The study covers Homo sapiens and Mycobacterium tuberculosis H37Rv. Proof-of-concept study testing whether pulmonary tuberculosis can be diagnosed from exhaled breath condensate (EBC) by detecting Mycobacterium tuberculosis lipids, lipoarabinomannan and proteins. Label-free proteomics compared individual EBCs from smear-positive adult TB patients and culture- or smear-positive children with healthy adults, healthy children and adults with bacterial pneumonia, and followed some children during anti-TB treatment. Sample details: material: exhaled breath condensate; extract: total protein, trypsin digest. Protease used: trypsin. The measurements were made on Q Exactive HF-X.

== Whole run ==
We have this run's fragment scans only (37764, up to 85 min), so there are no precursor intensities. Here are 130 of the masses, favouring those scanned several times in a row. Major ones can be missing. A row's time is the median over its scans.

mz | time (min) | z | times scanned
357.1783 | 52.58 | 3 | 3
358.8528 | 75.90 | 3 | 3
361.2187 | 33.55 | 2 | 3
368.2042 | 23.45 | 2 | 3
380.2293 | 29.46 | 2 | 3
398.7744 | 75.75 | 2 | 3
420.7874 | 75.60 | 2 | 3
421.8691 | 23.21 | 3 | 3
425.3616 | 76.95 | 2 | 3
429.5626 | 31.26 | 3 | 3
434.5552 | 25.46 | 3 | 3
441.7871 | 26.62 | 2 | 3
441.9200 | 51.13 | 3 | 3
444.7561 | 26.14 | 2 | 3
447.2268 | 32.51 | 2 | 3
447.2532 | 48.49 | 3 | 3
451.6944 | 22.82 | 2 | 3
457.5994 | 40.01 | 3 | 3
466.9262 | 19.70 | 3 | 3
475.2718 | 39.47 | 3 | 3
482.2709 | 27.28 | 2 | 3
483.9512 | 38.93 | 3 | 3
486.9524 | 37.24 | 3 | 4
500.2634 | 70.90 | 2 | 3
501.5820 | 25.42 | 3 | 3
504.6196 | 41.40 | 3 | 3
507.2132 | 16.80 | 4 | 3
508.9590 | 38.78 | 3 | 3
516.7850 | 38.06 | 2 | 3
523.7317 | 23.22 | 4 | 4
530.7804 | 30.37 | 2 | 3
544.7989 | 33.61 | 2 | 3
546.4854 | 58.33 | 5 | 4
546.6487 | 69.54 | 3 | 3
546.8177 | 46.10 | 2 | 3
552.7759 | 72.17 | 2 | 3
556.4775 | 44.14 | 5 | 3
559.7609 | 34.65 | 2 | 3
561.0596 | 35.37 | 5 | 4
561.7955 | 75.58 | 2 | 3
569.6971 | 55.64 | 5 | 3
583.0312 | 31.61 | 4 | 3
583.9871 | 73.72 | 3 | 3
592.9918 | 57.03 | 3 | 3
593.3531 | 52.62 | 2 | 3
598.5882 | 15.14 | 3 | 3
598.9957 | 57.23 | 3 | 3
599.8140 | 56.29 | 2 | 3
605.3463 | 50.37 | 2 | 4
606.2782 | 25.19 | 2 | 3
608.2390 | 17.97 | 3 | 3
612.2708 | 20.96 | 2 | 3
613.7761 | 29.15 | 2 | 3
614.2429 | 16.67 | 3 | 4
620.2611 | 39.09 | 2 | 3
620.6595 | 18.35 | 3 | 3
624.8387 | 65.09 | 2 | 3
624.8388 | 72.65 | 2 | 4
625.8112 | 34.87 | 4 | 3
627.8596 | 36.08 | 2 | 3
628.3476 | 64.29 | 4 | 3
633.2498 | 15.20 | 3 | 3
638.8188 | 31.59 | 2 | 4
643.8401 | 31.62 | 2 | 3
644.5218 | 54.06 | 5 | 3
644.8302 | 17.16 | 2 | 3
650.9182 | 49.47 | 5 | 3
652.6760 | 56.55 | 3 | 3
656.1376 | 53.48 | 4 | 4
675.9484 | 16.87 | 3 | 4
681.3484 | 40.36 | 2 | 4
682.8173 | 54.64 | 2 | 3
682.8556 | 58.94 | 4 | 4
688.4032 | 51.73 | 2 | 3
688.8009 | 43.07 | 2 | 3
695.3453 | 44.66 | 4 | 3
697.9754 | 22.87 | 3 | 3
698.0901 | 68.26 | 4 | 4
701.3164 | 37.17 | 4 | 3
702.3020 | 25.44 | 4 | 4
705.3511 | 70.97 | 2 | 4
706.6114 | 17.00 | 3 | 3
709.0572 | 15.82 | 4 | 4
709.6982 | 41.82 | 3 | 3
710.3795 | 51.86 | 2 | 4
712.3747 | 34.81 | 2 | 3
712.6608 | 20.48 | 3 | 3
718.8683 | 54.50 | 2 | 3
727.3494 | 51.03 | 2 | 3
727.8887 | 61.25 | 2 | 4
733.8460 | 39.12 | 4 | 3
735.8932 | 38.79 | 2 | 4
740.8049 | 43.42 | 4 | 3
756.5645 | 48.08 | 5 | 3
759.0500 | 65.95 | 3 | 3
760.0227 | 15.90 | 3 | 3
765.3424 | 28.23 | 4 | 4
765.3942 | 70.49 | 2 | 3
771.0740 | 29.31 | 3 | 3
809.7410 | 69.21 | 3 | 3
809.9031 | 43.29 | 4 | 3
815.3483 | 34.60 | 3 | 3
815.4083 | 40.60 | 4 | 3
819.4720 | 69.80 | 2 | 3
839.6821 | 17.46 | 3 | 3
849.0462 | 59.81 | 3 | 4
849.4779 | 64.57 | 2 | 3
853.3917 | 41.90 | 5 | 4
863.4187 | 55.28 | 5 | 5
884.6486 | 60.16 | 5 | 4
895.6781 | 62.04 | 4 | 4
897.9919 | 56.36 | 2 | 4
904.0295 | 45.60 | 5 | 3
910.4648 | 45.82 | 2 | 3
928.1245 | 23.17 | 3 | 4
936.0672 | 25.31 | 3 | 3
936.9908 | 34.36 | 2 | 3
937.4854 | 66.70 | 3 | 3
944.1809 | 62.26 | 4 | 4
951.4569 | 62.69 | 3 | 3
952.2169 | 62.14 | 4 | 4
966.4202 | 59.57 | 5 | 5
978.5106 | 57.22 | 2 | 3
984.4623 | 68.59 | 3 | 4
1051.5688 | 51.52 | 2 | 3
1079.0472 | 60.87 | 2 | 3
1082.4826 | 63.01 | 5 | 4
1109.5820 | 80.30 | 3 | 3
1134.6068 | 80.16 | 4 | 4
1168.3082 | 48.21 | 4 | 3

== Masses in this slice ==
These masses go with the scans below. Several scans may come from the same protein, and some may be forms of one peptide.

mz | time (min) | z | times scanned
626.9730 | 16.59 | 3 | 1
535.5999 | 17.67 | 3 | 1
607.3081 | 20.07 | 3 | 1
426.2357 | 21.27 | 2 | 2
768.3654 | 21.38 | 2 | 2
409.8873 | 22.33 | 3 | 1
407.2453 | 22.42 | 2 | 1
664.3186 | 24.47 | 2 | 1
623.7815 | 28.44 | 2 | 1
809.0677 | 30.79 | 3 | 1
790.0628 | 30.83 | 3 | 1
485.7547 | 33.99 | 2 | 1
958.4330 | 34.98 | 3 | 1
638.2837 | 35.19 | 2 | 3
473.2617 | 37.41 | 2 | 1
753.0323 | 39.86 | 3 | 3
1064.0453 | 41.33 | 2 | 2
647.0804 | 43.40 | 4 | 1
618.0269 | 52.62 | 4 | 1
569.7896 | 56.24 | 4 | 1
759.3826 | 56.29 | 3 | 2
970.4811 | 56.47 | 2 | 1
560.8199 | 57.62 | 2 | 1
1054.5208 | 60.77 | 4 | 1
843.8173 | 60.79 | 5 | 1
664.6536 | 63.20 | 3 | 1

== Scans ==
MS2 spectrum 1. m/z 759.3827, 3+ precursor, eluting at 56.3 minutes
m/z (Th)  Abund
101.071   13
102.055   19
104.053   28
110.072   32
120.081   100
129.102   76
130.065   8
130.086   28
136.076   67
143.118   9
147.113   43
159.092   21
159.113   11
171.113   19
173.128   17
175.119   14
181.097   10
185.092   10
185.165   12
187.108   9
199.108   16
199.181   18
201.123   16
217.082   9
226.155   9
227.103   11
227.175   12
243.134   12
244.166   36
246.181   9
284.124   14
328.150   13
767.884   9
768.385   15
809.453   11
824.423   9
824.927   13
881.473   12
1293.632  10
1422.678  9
Fragment ions: 147.113 [y1 +K] | 246.181 [y2 +V] | 767.884 [y12(2+)] | 824.423 [y13(2+) +L] | 129.102 [y1-18] | 130.086 [y1-17] | 102.055 [immonium E] | 104.053 [immonium M] | 159.092 [immonium W] | 768.385 [y12(2+) iso1] | 824.927 [y13(2+) iso1]
Top hit: MGPTELLIEMEDWKGDK[+57.0215]VK (confidence 15%); alternatively MGPTELLIEMEDWK[+57.0215]GDKVK (confidence 15%)
Same sequence; the site is what is uncertain.

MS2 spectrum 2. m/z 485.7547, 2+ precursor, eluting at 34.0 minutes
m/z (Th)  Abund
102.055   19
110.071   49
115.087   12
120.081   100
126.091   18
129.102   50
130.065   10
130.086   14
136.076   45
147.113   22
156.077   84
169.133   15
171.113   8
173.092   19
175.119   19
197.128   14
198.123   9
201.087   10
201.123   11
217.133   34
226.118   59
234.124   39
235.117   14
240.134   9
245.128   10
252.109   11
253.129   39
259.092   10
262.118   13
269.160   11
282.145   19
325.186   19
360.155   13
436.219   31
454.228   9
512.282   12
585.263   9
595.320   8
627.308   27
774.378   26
Fragment ions: 156.077 [y1 +H] | 269.160 [y2 +L] | 512.282 [y5 +AAT] | 627.308 [y6 +D] | 774.378 [y7 +F] | 436.219 [y8(2+) +P] | 197.128 [b2 +VP] | 169.133 [a2] | 360.155 [internal PFD] | 110.071 [immonium H] | 120.081 [immonium F]
Top hit: VPFDAATLH (confidence 99%)

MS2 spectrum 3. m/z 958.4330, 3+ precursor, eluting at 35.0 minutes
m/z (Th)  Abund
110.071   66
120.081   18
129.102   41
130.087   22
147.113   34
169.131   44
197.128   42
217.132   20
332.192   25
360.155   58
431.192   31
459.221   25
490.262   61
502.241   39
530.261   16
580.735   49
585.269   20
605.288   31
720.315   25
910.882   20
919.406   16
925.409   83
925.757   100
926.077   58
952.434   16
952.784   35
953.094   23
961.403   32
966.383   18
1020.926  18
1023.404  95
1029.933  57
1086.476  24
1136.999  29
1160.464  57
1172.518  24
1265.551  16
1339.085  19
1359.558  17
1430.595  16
Fragment ions: 147.113 [y1 +K] | 332.192 [y3 +GQ] | 490.262 [y5 +GT] | 605.288 [y6 +D] | 720.315 [y7 +D] | 966.383 [y9 +MD] | 1023.404 [y10 +G] | 1160.464 [y11 +H] | 580.735 [y11(2+)] | 1359.558 [y13 +AQ] | 1430.595 [y14 +A] | 910.882 [y18(2+)] | 961.403 [y19(2+) +T] | 1029.933 [y20(2+) +H] | 1086.476 [y21(2+) +L] | 1136.999 [y22(2+) +T] | 1172.518 [y23(2+) +A] | 1265.551 [y25(2+) +DA] | 1339.085 [y26(2+) +F] | 925.409 [y27(3+) +P] | 197.128 [b2 +VP] | 459.221 [b4 +FD] | 530.261 [b5 +A] | 129.102 [y1-18] | 130.087 [y1-17] | 1020.926 [y20-18(2+)] | 169.131 [a2] | 952.434 [p-18(3+)] | 360.155 [internal PFD] | 431.192 [internal PFDA] | 110.071 [immonium H] | 120.081 [immonium F]
Top hit: VPFDAATLHTSTAMAAQHGMDDDGTGQK (confidence 99%)

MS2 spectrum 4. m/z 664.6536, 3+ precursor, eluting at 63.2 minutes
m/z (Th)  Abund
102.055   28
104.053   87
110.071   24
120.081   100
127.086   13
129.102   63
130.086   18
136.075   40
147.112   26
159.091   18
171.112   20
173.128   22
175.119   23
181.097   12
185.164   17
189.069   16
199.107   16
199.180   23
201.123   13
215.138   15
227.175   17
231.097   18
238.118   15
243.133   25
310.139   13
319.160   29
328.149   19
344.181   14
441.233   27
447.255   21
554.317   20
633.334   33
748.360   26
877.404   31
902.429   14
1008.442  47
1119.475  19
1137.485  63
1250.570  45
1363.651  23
Fragment ions: 147.112 [y1 +K] | 319.160 [y3 +GD] | 447.255 [y4 +K] | 633.334 [y5 +W] | 748.360 [y6 +D] | 877.404 [y7 +E] | 1008.442 [y8 +M] | 1137.485 [y9 +E] | 1250.570 [y10 +I] | 1363.651 [y11 +L] | 189.069 [b2 +MG] | 129.102 [y1-18] | 130.086 [y1-17] | 1119.475 [y9-18] | 171.112 [internal PT-28] | 181.097 [internal PT-18] | 199.107 [internal PT] | 199.180 [internal LL-28] | 215.138 [internal EL-28] | 227.175 [internal LL] | 231.097 [internal TE] | 243.133 [internal EL] | 310.139 [internal PTE-18] | 328.149 [internal PTE] | 344.181 [internal TEL] | 441.233 [internal PTEL] | 554.317 [internal PTELL] | 102.055 [immonium E] | 104.053 [immonium M] | 159.091 [immonium W]
Top hit: MGPTELLIEMEDWKGDK (confidence 99%)

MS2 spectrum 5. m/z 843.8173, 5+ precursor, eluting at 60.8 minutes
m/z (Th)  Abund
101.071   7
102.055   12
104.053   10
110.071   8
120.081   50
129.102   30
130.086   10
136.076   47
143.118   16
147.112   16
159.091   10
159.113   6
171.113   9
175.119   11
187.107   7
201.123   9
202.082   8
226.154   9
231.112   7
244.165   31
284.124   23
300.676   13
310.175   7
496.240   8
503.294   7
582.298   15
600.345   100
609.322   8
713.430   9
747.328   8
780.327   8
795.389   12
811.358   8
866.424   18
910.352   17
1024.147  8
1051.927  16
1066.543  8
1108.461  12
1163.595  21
Fragment ions: 175.119 [y1 +R] | 503.294 [y4 +TNL] | 600.345 [y5 +P] | 300.676 [y5(2+)] | 713.430 [y6 +I] | 811.358 [b7] | 866.424 [y15-17(2+)] | 101.071 [immonium Q] | 102.055 [immonium E] | 110.071 [immonium H] | 136.076 [immonium Y]
Top hit: [-17.0265]-QVKDNENVVNEYSSELEKHQLYIDETVNSNIPTNLR (confidence 60%)

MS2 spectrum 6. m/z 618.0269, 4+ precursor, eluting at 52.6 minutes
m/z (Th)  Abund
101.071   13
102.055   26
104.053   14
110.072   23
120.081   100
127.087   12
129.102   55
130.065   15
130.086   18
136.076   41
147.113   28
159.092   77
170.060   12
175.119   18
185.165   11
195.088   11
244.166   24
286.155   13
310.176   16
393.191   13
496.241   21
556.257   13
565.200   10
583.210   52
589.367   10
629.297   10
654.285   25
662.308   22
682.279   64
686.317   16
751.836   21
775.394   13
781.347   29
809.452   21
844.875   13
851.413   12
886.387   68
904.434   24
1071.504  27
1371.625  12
Fragment ions: 175.119 [y1 +R] | 393.191 [y3 +SM] | 556.257 [y4 +Y] | 886.387 [y7 +GSW] | 1071.504 [y8 +K[+57.0215]] | 629.297 [y9(2+) +W] | 1371.625 [y10 +N] | 686.317 [y10(2+)] | 751.836 [y11(2+) +M] | 844.875 [y12(2+) +W] | 195.088 [b2 +HG] | 583.210 [b6] | 682.279 [b7 +V] | 781.347 [b8 +V] | 565.200 [b6-18] | 654.285 [a7] | 286.155 [internal VW] | 104.053 [immonium M] | 110.072 [immonium H] | 136.076 [immonium Y] | 159.092 [immonium W]
Top hit: HGTDDGVVWMNWK[+57.0215]GSWYSMR (confidence 75%)

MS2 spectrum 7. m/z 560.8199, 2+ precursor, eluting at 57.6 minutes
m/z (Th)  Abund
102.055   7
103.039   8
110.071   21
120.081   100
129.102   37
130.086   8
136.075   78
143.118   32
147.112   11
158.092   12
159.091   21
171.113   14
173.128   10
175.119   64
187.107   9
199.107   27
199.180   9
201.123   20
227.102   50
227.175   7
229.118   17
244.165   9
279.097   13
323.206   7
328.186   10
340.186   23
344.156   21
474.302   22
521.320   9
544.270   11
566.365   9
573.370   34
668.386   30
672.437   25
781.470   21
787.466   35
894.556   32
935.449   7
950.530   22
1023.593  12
Fragment ions: 175.119 [y1 +R] | 474.302 [y4 +SVL] | 573.370 [y5 +V] | 672.437 [y6 +V] | 787.466 [y7 +D] | 950.530 [y8 +Y] | 171.113 [b2 +GL] | 158.092 [y1-17] | 143.118 [a2] | 136.075 [immonium Y]
Top hit: GLYDVVSVLR (confidence 99%)

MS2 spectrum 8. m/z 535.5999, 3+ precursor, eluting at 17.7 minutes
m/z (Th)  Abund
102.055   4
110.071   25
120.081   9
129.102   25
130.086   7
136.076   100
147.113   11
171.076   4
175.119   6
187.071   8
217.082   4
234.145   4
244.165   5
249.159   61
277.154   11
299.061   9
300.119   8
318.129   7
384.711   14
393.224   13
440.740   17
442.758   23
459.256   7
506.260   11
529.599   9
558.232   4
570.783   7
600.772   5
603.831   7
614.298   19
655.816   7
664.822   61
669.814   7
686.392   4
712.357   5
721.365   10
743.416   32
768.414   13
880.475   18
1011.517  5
Fragment ions: 147.113 [y1 +K] | 234.145 [y2 +S] | 459.256 [y5 +PGA] | 686.392 [y7 +AR] | 743.416 [y8 +G] | 880.475 [y9 +H] | 440.740 [y9(2+)] | 1011.517 [y10 +M] | 506.260 [y10(2+)] | 570.783 [y11(2+) +E] | 614.298 [y12(2+) +S] | 664.822 [y13(2+) +T] | 721.365 [y14(2+) +L] | 277.154 [b2 +YL] | 129.102 [y1-18] | 130.086 [y1-17] | 655.816 [y13-18(2+)] | 712.357 [y14-18(2+)] | 249.159 [a2] | 529.599 [p-18(3+)] | 217.082 [internal SE] | 300.119 [internal TSE-18] | 318.129 [internal TSE] | 102.055 [immonium E] | 110.071 [immonium H] | 136.076 [immonium Y]
Top hit: YLTSEMHGARPGASK (confidence 99%)

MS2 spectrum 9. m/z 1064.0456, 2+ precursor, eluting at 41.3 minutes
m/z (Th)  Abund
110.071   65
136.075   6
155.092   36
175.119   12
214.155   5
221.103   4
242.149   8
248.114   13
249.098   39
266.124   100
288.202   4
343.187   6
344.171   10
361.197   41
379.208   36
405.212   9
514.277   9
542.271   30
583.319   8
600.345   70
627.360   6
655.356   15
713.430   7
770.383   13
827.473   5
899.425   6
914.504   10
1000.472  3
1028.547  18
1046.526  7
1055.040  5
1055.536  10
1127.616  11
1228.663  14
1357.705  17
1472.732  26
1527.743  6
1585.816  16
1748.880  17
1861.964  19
Fragment ions: 175.119 [y1 +R] | 288.202 [y2 +L] | 600.345 [y5 +PTN] | 713.430 [y6 +I] | 827.473 [y7 +N] | 914.504 [y8 +S] | 1028.547 [y9 +N] | 1127.616 [y10 +V] | 1228.663 [y11 +T] | 1357.705 [y12 +E] | 1472.732 [y13 +D] | 1585.816 [y14 +I] | 1748.880 [y15 +Y] | 1861.964 [y16 +L] | 266.124 [b2 +HQ] | 379.208 [b3 +L] | 542.271 [b4 +Y] | 655.356 [b5 +I] | 770.383 [b6 +D] | 899.425 [b7 +E] | 1000.472 [b8 +T] | 1527.743 [b13] | 583.319 [y5-17] | 248.114 [b2-18] | 249.098 [b2-17] | 361.197 [b3-18] | 514.277 [a4] | 627.360 [a5] | 1055.040 [p-18(2+)] | 1055.536 [p-17(2+)] | 214.155 [internal QL-28] | 242.149 [internal QL] | 405.212 [internal QLY] | 110.071 [immonium H] | 136.075 [immonium Y]
Top hit: HQLYIDETVNSNIPTNLR (confidence 99%)

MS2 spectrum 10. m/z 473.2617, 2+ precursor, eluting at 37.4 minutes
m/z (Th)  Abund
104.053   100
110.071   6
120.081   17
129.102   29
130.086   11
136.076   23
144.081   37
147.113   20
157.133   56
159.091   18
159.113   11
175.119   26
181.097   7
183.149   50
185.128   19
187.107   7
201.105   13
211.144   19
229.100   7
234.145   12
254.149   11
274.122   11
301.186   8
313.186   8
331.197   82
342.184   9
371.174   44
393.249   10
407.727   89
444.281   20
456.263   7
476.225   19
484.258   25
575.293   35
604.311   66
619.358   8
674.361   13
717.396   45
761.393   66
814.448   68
Fragment ions: 175.119 [y1 +R] | 476.225 [y3 +WD] | 575.293 [y4 +V] | 674.361 [y5 +V] | 761.393 [y6 +S] | 185.128 [b2 +AL] | 254.149 [b3-18] | 157.133 [a2] | 159.091 [immonium W]
Top hit: ALSVVWDR (confidence 99%)

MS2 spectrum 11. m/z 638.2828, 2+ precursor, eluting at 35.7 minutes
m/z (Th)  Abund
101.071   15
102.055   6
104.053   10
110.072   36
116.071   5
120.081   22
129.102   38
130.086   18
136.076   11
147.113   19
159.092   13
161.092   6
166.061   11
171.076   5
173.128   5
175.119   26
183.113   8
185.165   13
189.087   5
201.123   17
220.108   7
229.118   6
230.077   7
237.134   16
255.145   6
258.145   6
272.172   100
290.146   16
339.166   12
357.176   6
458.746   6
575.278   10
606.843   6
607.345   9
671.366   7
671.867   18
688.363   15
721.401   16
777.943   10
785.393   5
Fragment ions: 175.119 [y1 +R] | 272.172 [y2 +P] | 575.278 [y5 +TSD] | 688.363 [y6 +L] | 230.077 [b2 +DN] | 255.145 [y2-17] | 159.092 [immonium W]
Top hit: DNDGWLTSDPR (confidence 99%)

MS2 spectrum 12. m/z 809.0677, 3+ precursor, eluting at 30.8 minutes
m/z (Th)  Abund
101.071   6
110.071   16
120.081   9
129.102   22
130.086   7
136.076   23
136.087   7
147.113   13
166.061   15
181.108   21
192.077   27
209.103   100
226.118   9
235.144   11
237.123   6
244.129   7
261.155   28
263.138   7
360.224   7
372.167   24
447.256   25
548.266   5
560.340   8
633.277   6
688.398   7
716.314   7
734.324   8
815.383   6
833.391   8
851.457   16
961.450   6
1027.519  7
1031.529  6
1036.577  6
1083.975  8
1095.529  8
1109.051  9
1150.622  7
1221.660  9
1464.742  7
Fragment ions: 147.113 [y1 +K] | 261.155 [y2 +N] | 360.224 [y3 +V] | 447.256 [y4 +S] | 560.340 [y5 +I] | 688.398 [y6 +Q] | 851.457 [y7 +Y] | 1036.577 [y8 +K[+57.0215]] | 1150.622 [y9 +N] | 1221.660 [y10 +A] | 1464.742 [y12 +NE] | 1027.519 [y18(2+)] | 1109.051 [y19(2+) +Y] | 209.103 [b2 +AH] | 372.167 [b3 +Y] | 633.277 [b6 +GGF] | 734.324 [b7 +T] | 833.391 [b8 +V] | 961.450 [b9 +Q] | 129.102 [y1-18] | 130.086 [y1-17] | 244.129 [y2-17] | 716.314 [b7-18] | 815.383 [b8-18] | 181.108 [a2] | 101.071 [immonium Q] | 110.071 [immonium H] | 120.081 [immonium F] | 136.076 [immonium Y]
Top hit: AHYGGFTVQNEANK[+57.0215]YQISVNK (confidence 90%)

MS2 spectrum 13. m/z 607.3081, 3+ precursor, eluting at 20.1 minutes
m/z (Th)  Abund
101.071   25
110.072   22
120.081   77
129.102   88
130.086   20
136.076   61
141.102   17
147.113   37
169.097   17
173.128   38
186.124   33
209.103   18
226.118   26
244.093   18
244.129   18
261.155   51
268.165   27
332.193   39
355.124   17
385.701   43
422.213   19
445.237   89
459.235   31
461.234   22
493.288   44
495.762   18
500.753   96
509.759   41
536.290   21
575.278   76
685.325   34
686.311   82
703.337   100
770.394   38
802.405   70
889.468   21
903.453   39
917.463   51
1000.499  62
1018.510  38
Fragment ions: 147.113 [y1 +K] | 261.155 [y2 +N] | 332.193 [y3 +A] | 461.234 [y4 +E] | 575.278 [y5 +N] | 703.337 [y6 +Q] | 802.405 [y7 +V] | 903.453 [y8 +T] | 493.288 [b4] | 770.394 [b7 +YGG] | 385.701 [b7(2+)] | 917.463 [b8 +F] | 459.235 [b8(2+)] | 1018.510 [b9 +T] | 509.759 [b9(2+)] | 130.086 [y1-17] | 244.129 [y2-17] | 685.325 [y6-18] | 686.311 [y6-17] | 268.165 [b2-17] | 1000.499 [b9-18] | 500.753 [b9-18(2+)] | 129.102 [a1] | 889.468 [a8] | 209.103 [internal AH] | 244.093 [internal NE] | 101.071 [immonium Q] | 110.072 [immonium H] | 120.081 [immonium F] | 136.076 [immonium Y]
Top hit: [+57.0215]-VKAHYGGFTVQNEANK (confidence 50%); alternatively VK[+57.0215]AHYGGFTVQNEANK (confidence 20%)
Same sequence; the site is what is uncertain.

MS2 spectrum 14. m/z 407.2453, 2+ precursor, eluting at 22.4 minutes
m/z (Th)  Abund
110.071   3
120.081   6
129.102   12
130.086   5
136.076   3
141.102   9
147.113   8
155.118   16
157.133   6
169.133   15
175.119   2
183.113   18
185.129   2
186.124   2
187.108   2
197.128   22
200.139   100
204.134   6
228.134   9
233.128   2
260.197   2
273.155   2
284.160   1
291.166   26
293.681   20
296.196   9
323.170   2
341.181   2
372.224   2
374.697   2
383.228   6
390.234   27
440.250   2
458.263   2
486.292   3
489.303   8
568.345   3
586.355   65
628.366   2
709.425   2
Fragment ions: 147.113 [y1 +K] | 204.134 [y2 +G] | 291.166 [y3 +S] | 390.234 [y4 +V] | 489.303 [y5 +V] | 586.355 [y6 +P] | 293.681 [y6(2+)] | 228.134 [b2 +NI] | 129.102 [y1-18] | 130.086 [y1-17] | 186.124 [y2-18] | 187.108 [y2-17] | 273.155 [y3-18] | 372.224 [y4-18] | 568.345 [y6-18] | 200.139 [a2] | 169.133 [internal PV-28] | 197.128 [internal PV] | 296.196 [internal PVV] | 383.228 [internal PVVS] | 440.250 [internal PVVSG]
Top hit: NIPVVSGK (confidence 99%)

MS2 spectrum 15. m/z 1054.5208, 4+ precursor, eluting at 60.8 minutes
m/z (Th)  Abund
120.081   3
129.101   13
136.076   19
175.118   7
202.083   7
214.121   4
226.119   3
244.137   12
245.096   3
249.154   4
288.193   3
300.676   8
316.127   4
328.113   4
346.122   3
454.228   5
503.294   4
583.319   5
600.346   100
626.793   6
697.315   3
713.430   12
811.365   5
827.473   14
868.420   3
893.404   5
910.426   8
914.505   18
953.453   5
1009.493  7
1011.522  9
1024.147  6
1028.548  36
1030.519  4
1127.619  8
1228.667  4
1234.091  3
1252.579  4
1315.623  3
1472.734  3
Against scan 9, this peptide measures about 2087.98 Da heavier. The peaks in common include that scan's y5, y6, y7, y8, y9, y10, y11 and y13.
Fragment ions: 175.118 [y1 +R] | 503.294 [y4 +TNL] | 600.346 [y5 +P] | 300.676 [y5(2+)] | 713.430 [y6 +I] | 827.473 [y7 +N] | 914.505 [y8 +S] | 1028.548 [y9 +N] | 1127.619 [y10 +V] | 1228.667 [y11 +T] | 1472.734 [y13 +DE] | 454.228 [b4] | 697.315 [b6 +NE] | 811.365 [b7 +N] | 910.426 [b8 +V] | 1009.493 [b9 +V] | 1252.579 [b11 +NE] | 626.793 [b11(2+)] | 1234.091 [b21(2+)] | 1315.623 [b22(2+) +Y] | 953.453 [b24(3+) +ID] | 583.319 [y5-17] | 1011.522 [y9-17] | 893.404 [b8-17] | 202.083 [internal NS] | 316.127 [internal NSN] | 328.113 [internal DET-18] | 346.122 [internal DET] | 136.076 [immonium Y]
Top hit: [-17.0265]-QVKDNENVVNEYSSELEKHQLYIDETVNSNIPTNLR (confidence 99%)

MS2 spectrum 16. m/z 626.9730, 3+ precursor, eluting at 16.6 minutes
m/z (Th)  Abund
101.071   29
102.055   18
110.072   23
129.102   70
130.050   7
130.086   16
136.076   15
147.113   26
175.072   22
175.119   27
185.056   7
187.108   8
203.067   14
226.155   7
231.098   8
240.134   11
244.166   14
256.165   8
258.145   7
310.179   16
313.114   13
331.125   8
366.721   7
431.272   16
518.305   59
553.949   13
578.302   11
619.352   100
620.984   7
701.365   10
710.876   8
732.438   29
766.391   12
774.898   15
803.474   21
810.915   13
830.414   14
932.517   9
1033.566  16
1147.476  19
Fragment ions: 175.119 [y1 +R] | 431.272 [y3 +AK[+57.0215]] | 518.305 [y4 +S] | 619.352 [y5 +T] | 310.179 [y5(2+)] | 732.438 [y6 +L] | 366.721 [y6(2+)] | 803.474 [y7 +A] | 932.517 [y8 +E] | 1033.566 [y9 +T] | 774.898 [y13(2+)] | 203.067 [b2 +DS] | 331.125 [b3 +Q] | 1147.476 [b10] | 701.365 [y12-18(2+)] | 766.391 [y13-17(2+)] | 830.414 [y14-17(2+)] | 185.056 [b2-18] | 313.114 [b3-18] | 175.072 [a2] | 231.098 [internal TE] | 240.134 [internal EK-18] | 258.145 [internal EK] | 101.071 [immonium Q] | 102.055 [immonium E]
Top hit: DSQEEEKTEALTSAK[+57.0215]R (confidence 75%)

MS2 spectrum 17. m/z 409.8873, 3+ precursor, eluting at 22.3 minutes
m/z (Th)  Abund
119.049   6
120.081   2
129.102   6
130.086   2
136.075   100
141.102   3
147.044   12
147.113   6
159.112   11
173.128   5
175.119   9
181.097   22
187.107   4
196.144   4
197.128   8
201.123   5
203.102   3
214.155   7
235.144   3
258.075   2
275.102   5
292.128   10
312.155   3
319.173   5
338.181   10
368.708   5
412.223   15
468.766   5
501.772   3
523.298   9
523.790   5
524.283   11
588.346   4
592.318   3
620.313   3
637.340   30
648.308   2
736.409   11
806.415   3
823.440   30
Fragment ions: 175.119 [y1 +R] | 338.181 [y2 +Y] | 523.298 [y3 +K[+57.0215]] | 637.340 [y4 +N] | 319.173 [y4(2+)] | 736.409 [y5 +V] | 368.708 [y5(2+)] | 823.440 [y6 +S] | 412.223 [y6(2+)] | 468.766 [y7(2+) +I] | 292.128 [b2 +YQ] | 620.313 [y4-17] | 806.415 [y6-17] | 523.790 [y8-18(2+)] | 524.283 [y8-17(2+)] | 275.102 [b2-17] | 159.112 [internal SV-28] | 173.128 [internal IS-28] | 187.107 [internal SV] | 201.123 [internal IS] | 136.075 [immonium Y]
Top hit: YQISVNK[+57.0215]YR (confidence 90%)

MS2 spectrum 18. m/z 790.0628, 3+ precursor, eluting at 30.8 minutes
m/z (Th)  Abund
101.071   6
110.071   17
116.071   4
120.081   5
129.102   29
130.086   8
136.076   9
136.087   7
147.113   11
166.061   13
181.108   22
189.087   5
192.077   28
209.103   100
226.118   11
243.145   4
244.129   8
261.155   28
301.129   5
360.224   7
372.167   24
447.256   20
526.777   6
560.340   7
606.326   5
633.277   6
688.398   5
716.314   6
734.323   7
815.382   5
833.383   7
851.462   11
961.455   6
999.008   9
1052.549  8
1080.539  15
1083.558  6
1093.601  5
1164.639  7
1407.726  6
Compared with scan 12, this peptide measures about 57.01 Da lighter. The peaks in common include that scan's b9, y1, y2, y3, y4, y5, y6 and y7. Shifted by that mass, divided by the ion's charge: that scan's y9 to 1093.601, y10 to 1164.639, y12 to 1407.726, y18(2+) to 999.008, y19(2+) to 1080.539.
Fragment ions: 147.113 [y1 +K] | 261.155 [y2 +N] | 360.224 [y3 +V] | 447.256 [y4 +S] | 560.340 [y5 +I] | 688.398 [y6 +Q] | 851.462 [y7 +Y] | 1093.601 [y9 +NK] | 1164.639 [y10 +A] | 1407.726 [y12 +NE] | 999.008 [y18(2+)] | 1080.539 [y19(2+) +Y] | 209.103 [b2 +AH] | 372.167 [b3 +Y] | 633.277 [b6 +GGF] | 734.323 [b7 +T] | 961.455 [b9 +VQ] | 129.102 [y1-18] | 130.086 [y1-17] | 243.145 [y2-18] | 244.129 [y2-17] | 716.314 [b7-18] | 815.382 [b8-18] | 181.108 [a2] | 301.129 [internal HY] | 101.071 [immonium Q] | 110.071 [immonium H] | 120.081 [immonium F] | 136.076 [immonium Y]
Top hit: AHYGGFTVQNEANKYQISVNK (confidence 99%)

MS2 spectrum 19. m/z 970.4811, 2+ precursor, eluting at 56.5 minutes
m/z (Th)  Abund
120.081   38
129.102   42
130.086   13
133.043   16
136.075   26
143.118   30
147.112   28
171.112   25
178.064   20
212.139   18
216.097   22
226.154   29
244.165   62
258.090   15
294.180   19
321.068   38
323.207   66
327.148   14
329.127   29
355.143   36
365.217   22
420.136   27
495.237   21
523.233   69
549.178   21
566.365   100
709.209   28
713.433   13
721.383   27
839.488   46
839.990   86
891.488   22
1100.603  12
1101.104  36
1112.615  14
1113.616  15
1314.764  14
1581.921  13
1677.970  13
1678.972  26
Fragment ions: no assignments
Top hit: unknown

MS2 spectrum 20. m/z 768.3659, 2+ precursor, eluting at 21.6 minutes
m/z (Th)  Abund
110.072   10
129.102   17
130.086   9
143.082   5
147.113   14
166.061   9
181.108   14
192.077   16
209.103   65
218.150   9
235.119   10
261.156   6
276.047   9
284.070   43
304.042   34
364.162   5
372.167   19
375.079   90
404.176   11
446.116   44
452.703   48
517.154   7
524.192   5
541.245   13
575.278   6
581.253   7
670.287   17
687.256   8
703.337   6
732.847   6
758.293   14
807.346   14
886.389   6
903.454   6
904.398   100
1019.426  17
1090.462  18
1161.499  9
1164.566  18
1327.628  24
Against scan 18, this peptide measures about 832.45 Da lighter. Shared peaks include scan 18's b2, b3, y1 and y2. Shifted by that mass: that scan's y12 to 575.278 (y5 here).
Fragment ions: 147.113 [y1 +K] | 261.156 [y2 +N] | 575.278 [y5 +NEA] | 703.337 [y6 +Q] | 903.454 [y8 +TV] | 1164.566 [y11 +GGF] | 1327.628 [y12 +Y] | 732.847 [y13(2+) +H] | 209.103 [b2 +AH] | 372.167 [b3 +Y] | 129.102 [y1-18] | 130.086 [y1-17] | 181.108 [a2] | 110.072 [immonium H]
Top hit: AHYGGFTVQNEANK (confidence 99%)

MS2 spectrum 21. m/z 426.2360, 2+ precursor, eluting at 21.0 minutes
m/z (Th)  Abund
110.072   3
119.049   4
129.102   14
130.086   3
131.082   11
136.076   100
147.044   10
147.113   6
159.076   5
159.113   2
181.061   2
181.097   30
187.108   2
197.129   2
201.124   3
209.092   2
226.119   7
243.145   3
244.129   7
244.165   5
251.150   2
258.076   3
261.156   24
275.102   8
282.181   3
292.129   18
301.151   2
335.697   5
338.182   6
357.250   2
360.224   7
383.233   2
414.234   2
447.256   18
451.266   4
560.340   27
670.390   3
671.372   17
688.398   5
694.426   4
Compared with scan 17, the neutral mass is about 376.18 Da lighter. The peaks in common include that scan's b2. Shifted by that mass: scan 17's y3 to 147.113 (y1 here), y4 to 261.156 (y2 here), y5 to 360.224 (y3 here), y6 to 447.256 (y4 here).
Fragment ions: 147.113 [y1 +K] | 261.156 [y2 +N] | 360.224 [y3 +V] | 447.256 [y4 +S] | 560.340 [y5 +I] | 688.398 [y6 +Q] | 292.129 [b2 +YQ] | 129.102 [y1-18] | 130.086 [y1-17] | 243.145 [y2-18] | 244.129 [y2-17] | 670.390 [y6-18] | 671.372 [y6-17] | 335.697 [y6-18(2+)] | 275.102 [b2-17] | 159.113 [internal SV-28] | 187.108 [internal SV] | 201.124 [internal IS] | 301.151 [internal SVN] | 414.234 [internal ISVN] | 136.076 [immonium Y]
Top hit: YQISVNK (confidence 99%)

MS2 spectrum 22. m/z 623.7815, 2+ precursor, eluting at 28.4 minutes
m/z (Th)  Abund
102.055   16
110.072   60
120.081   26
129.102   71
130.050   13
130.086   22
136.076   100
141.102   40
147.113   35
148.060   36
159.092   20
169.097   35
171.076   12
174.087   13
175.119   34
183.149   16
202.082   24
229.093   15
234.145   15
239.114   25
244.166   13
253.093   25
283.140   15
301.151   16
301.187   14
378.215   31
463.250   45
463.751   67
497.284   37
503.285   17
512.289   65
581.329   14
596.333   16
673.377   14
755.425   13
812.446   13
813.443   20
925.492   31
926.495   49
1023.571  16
Fragment ions: 148.060 [y1 +E] | 202.082 [b2 +NS] | 301.151 [b3 +V] | 130.050 [y1-18] | 283.140 [b3-18] | 174.087 [a2] | 102.055 [immonium E]
Top hit: NSVDELNNNVE (confidence 60%)

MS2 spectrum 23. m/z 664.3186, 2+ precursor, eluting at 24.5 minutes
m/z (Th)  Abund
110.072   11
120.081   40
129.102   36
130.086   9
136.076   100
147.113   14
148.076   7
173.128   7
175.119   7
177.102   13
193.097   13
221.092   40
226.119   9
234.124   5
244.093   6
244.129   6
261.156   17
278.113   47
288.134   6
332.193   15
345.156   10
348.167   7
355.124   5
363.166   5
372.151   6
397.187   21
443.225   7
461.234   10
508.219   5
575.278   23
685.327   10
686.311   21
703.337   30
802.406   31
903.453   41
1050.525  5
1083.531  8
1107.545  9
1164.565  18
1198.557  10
Against scan 20, this peptide measures about 208.09 Da lighter. The peaks in common include scan 20's y1, y2, y5, y6, y8 and y11.
Fragment ions: 147.113 [y1 +K] | 261.156 [y2 +N] | 332.193 [y3 +A] | 461.234 [y4 +E] | 575.278 [y5 +N] | 703.337 [y6 +Q] | 802.406 [y7 +V] | 903.453 [y8 +T] | 1050.525 [y9 +F] | 1107.545 [y10 +G] | 1164.565 [y11 +G] | 221.092 [b2 +YG] | 278.113 [b3 +G] | 129.102 [y1-18] | 130.086 [y1-17] | 244.129 [y2-17] | 443.225 [y4-18] | 685.327 [y6-18] | 686.311 [y6-17] | 508.219 [b5-18] | 193.097 [a2] | 244.093 [internal NE] | 363.166 [internal GGFT] | 372.151 [internal QNE] | 120.081 [immonium F] | 136.076 [immonium Y]
Top hit: YGGFTVQNEANK (confidence 99%)

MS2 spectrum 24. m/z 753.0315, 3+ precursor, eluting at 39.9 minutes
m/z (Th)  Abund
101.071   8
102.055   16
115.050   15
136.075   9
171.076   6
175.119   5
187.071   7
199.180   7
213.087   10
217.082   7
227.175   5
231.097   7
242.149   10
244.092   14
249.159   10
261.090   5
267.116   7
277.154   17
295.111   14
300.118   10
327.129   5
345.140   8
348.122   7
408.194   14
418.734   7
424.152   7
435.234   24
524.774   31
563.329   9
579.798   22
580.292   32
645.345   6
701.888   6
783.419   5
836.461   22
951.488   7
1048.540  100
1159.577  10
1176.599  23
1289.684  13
Fragment ions: 175.119 [y1 +R] | 435.234 [y3 +PY] | 563.329 [y4 +K] | 836.461 [y7 +SSV] | 418.734 [y7(2+)] | 951.488 [y8 +D] | 1048.540 [y9 +P] | 524.774 [y9(2+)] | 1176.599 [y10 +Q] | 1289.684 [y11 +I] | 645.345 [y11(2+)] | 701.888 [y12(2+) +L] | 783.419 [y13(2+) +Y] | 115.050 [b2 +GG] | 244.092 [b3 +E] | 345.140 [b4 +T] | 1159.577 [y10-17] | 579.798 [y10-18(2+)] | 580.292 [y10-17(2+)] | 327.129 [b4-18] | 187.071 [internal GE] | 199.180 [internal LI-28] | 213.087 [internal PD] | 217.082 [internal SE] | 227.175 [internal LI] | 231.097 [internal ET] | 242.149 [internal IQ] | 249.159 [internal YL-28] | 261.090 [internal EM] | 267.116 [internal MY-28] | 277.154 [internal YL] | 295.111 [internal MY] | 300.118 [internal PDS] | 348.122 [internal SEM] | 408.194 [internal MYL] | 424.152 [internal EMY] | 101.071 [immonium Q] | 102.055 [immonium E] | 136.075 [immonium Y]
Top hit: GGETSEMYLIQPDSSVKPYR (confidence 99%)

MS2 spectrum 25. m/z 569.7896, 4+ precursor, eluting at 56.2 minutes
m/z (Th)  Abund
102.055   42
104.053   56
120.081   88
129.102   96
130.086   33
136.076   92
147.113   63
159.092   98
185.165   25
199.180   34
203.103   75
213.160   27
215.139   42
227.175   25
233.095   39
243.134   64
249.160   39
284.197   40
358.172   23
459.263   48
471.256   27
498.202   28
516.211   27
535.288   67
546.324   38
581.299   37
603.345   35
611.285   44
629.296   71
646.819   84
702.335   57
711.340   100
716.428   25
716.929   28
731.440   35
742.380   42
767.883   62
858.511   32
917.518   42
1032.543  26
Fragment ions: 147.113 [y1 +K] | 546.324 [y4 +DK[+57.0215]V] | 603.345 [y5 +G] | 731.440 [y6 +K] | 917.518 [y7 +W] | 459.263 [y7(2+)] | 1032.543 [y8 +D] | 581.299 [y9(2+) +E] | 646.819 [y10(2+) +M] | 711.340 [y11(2+) +E] | 767.883 [y12(2+) +I] | 516.211 [b5] | 629.296 [b6 +L] | 742.380 [b7 +L] | 129.102 [y1-18] | 130.086 [y1-17] | 702.335 [y11-18(2+)] | 498.202 [b5-18] | 611.285 [b6-18] | 199.180 [internal LL-28] | 215.139 [internal EL-28] | 227.175 [internal LL] | 243.134 [internal EL] | 358.172 [internal GDK[+57.0215]] | 102.055 [immonium E] | 104.053 [immonium M] | 159.092 [immonium W]
Top hit: MGPTELLIEMEDWKGDK[+57.0215]VK (confidence 40%); alternatively MGPTELLIEMEDWK[+57.0215]GDKVK (confidence 30%)
Same sequence; the site is what is uncertain.

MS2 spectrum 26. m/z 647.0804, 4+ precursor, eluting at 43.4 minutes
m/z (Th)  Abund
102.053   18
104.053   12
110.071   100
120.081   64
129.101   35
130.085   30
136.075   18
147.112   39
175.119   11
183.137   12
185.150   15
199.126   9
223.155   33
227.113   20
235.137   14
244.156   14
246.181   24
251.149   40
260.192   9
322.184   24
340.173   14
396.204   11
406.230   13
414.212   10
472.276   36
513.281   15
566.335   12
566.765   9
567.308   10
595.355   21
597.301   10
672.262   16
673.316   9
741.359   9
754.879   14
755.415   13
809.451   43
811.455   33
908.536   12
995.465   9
Fragment ions: 147.112 [y1 +K] | 246.181 [y2 +V] | 472.276 [y4 +PE] | 811.455 [y7 +PLE] | 406.230 [y7(2+)] | 251.149 [b2 +HL] | 414.212 [b3 +Y] | 513.281 [b4 +V] | 755.415 [b6 +LE] | 754.879 [b13(2+)] | 129.101 [y1-18] | 130.085 [y1-17] | 396.204 [b3-18] | 223.155 [a2] | 102.053 [immonium E] | 110.071 [immonium H] | 120.081 [immonium F] | 136.075 [immonium Y]
Top hit: HLYVLEFSDHPGIHEPLEPEVK (confidence 90%)

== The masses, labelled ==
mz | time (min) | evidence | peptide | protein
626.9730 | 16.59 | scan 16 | DSQEEEKTEALTSAK[+57.0215]R (uncertain) | GSN, if the peptide is right
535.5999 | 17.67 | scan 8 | YLTSEMHGARPGASK | VWF
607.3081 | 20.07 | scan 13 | [+57.0215]-VKAHYGGFTVQNEANK (uncertain) | FGB, if the peptide is right
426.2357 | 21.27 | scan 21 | YQISVNK | FGB
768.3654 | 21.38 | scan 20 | AHYGGFTVQNEANK | FGB
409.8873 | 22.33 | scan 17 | YQISVNK[+57.0215]YR | FGB
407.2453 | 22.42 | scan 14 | NIPVVSGK | FGB
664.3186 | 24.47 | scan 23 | YGGFTVQNEANK | FGB
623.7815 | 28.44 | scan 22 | NSVDELNNNVE (uncertain) | FGB, if the peptide is right
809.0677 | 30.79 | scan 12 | AHYGGFTVQNEANK[+57.0215]YQISVNK | FGB
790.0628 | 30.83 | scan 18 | AHYGGFTVQNEANKYQISVNK | FGB
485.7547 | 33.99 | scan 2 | VPFDAATLH | GSN
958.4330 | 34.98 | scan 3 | VPFDAATLHTSTAMAAQHGMDDDGTGQK | GSN
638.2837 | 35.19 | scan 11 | DNDGWLTSDPR | FGB
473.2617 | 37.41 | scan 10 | ALSVVWDR | VWF
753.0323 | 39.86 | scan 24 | GGETSEMYLIQPDSSVKPYR | FGB
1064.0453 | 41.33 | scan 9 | HQLYIDETVNSNIPTNLR | FGB
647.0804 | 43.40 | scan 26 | HLYVLEFSDHPGIHEPLEPEVK | CPN1
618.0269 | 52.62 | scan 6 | HGTDDGVVWMNWK[+57.0215]GSWYSMR (uncertain) | FGB, if the peptide is right
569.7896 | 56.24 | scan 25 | MGPTELLIEMEDWKGDK[+57.0215]VK (only a guess) | FGB, if the peptide is right
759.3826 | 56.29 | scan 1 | MGPTELLIEMEDWKGDK[+57.0215]VK (only a guess) | FGB, if the peptide is right
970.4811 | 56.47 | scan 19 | unknown | -
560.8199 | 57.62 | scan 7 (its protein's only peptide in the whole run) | GLYDVVSVLR | ICOSLG (rests on one peptide)
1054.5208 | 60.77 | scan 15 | [-17.0265]-QVKDNENVVNEYSSELEKHQLYIDETVNSNIPTNLR | FGB
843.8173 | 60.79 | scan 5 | [-17.0265]-QVKDNENVVNEYSSELEKHQLYIDETVNSNIPTNLR (uncertain) | FGB, if the peptide is right
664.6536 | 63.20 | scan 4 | MGPTELLIEMEDWKGDK | FGB

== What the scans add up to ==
- Scans 2 and 3: 2 peptides of Gelsolin (GSN, P06396). These scans cover residues 420-447 of its 782 residues. Scan 16 may belong here too.
- Scans 4, 9, 11, 12, 14, 15, 17, 18, 20, 21, 23 and 24: 11 peptides of Fibrinogen beta chain (FGB, P02675). These scans cover residues 161-196, 232-239, 248-267, 335-351, 354-376 and 411-421 of its 491 residues. Scans 1, 5, 6, 13, 22 and 25 may belong here too.
- Scans 8 and 10: 2 peptides of von Willebrand factor (VWF, P04275). These scans cover residues 969-976 and 1780-1794 of its 2813 residues.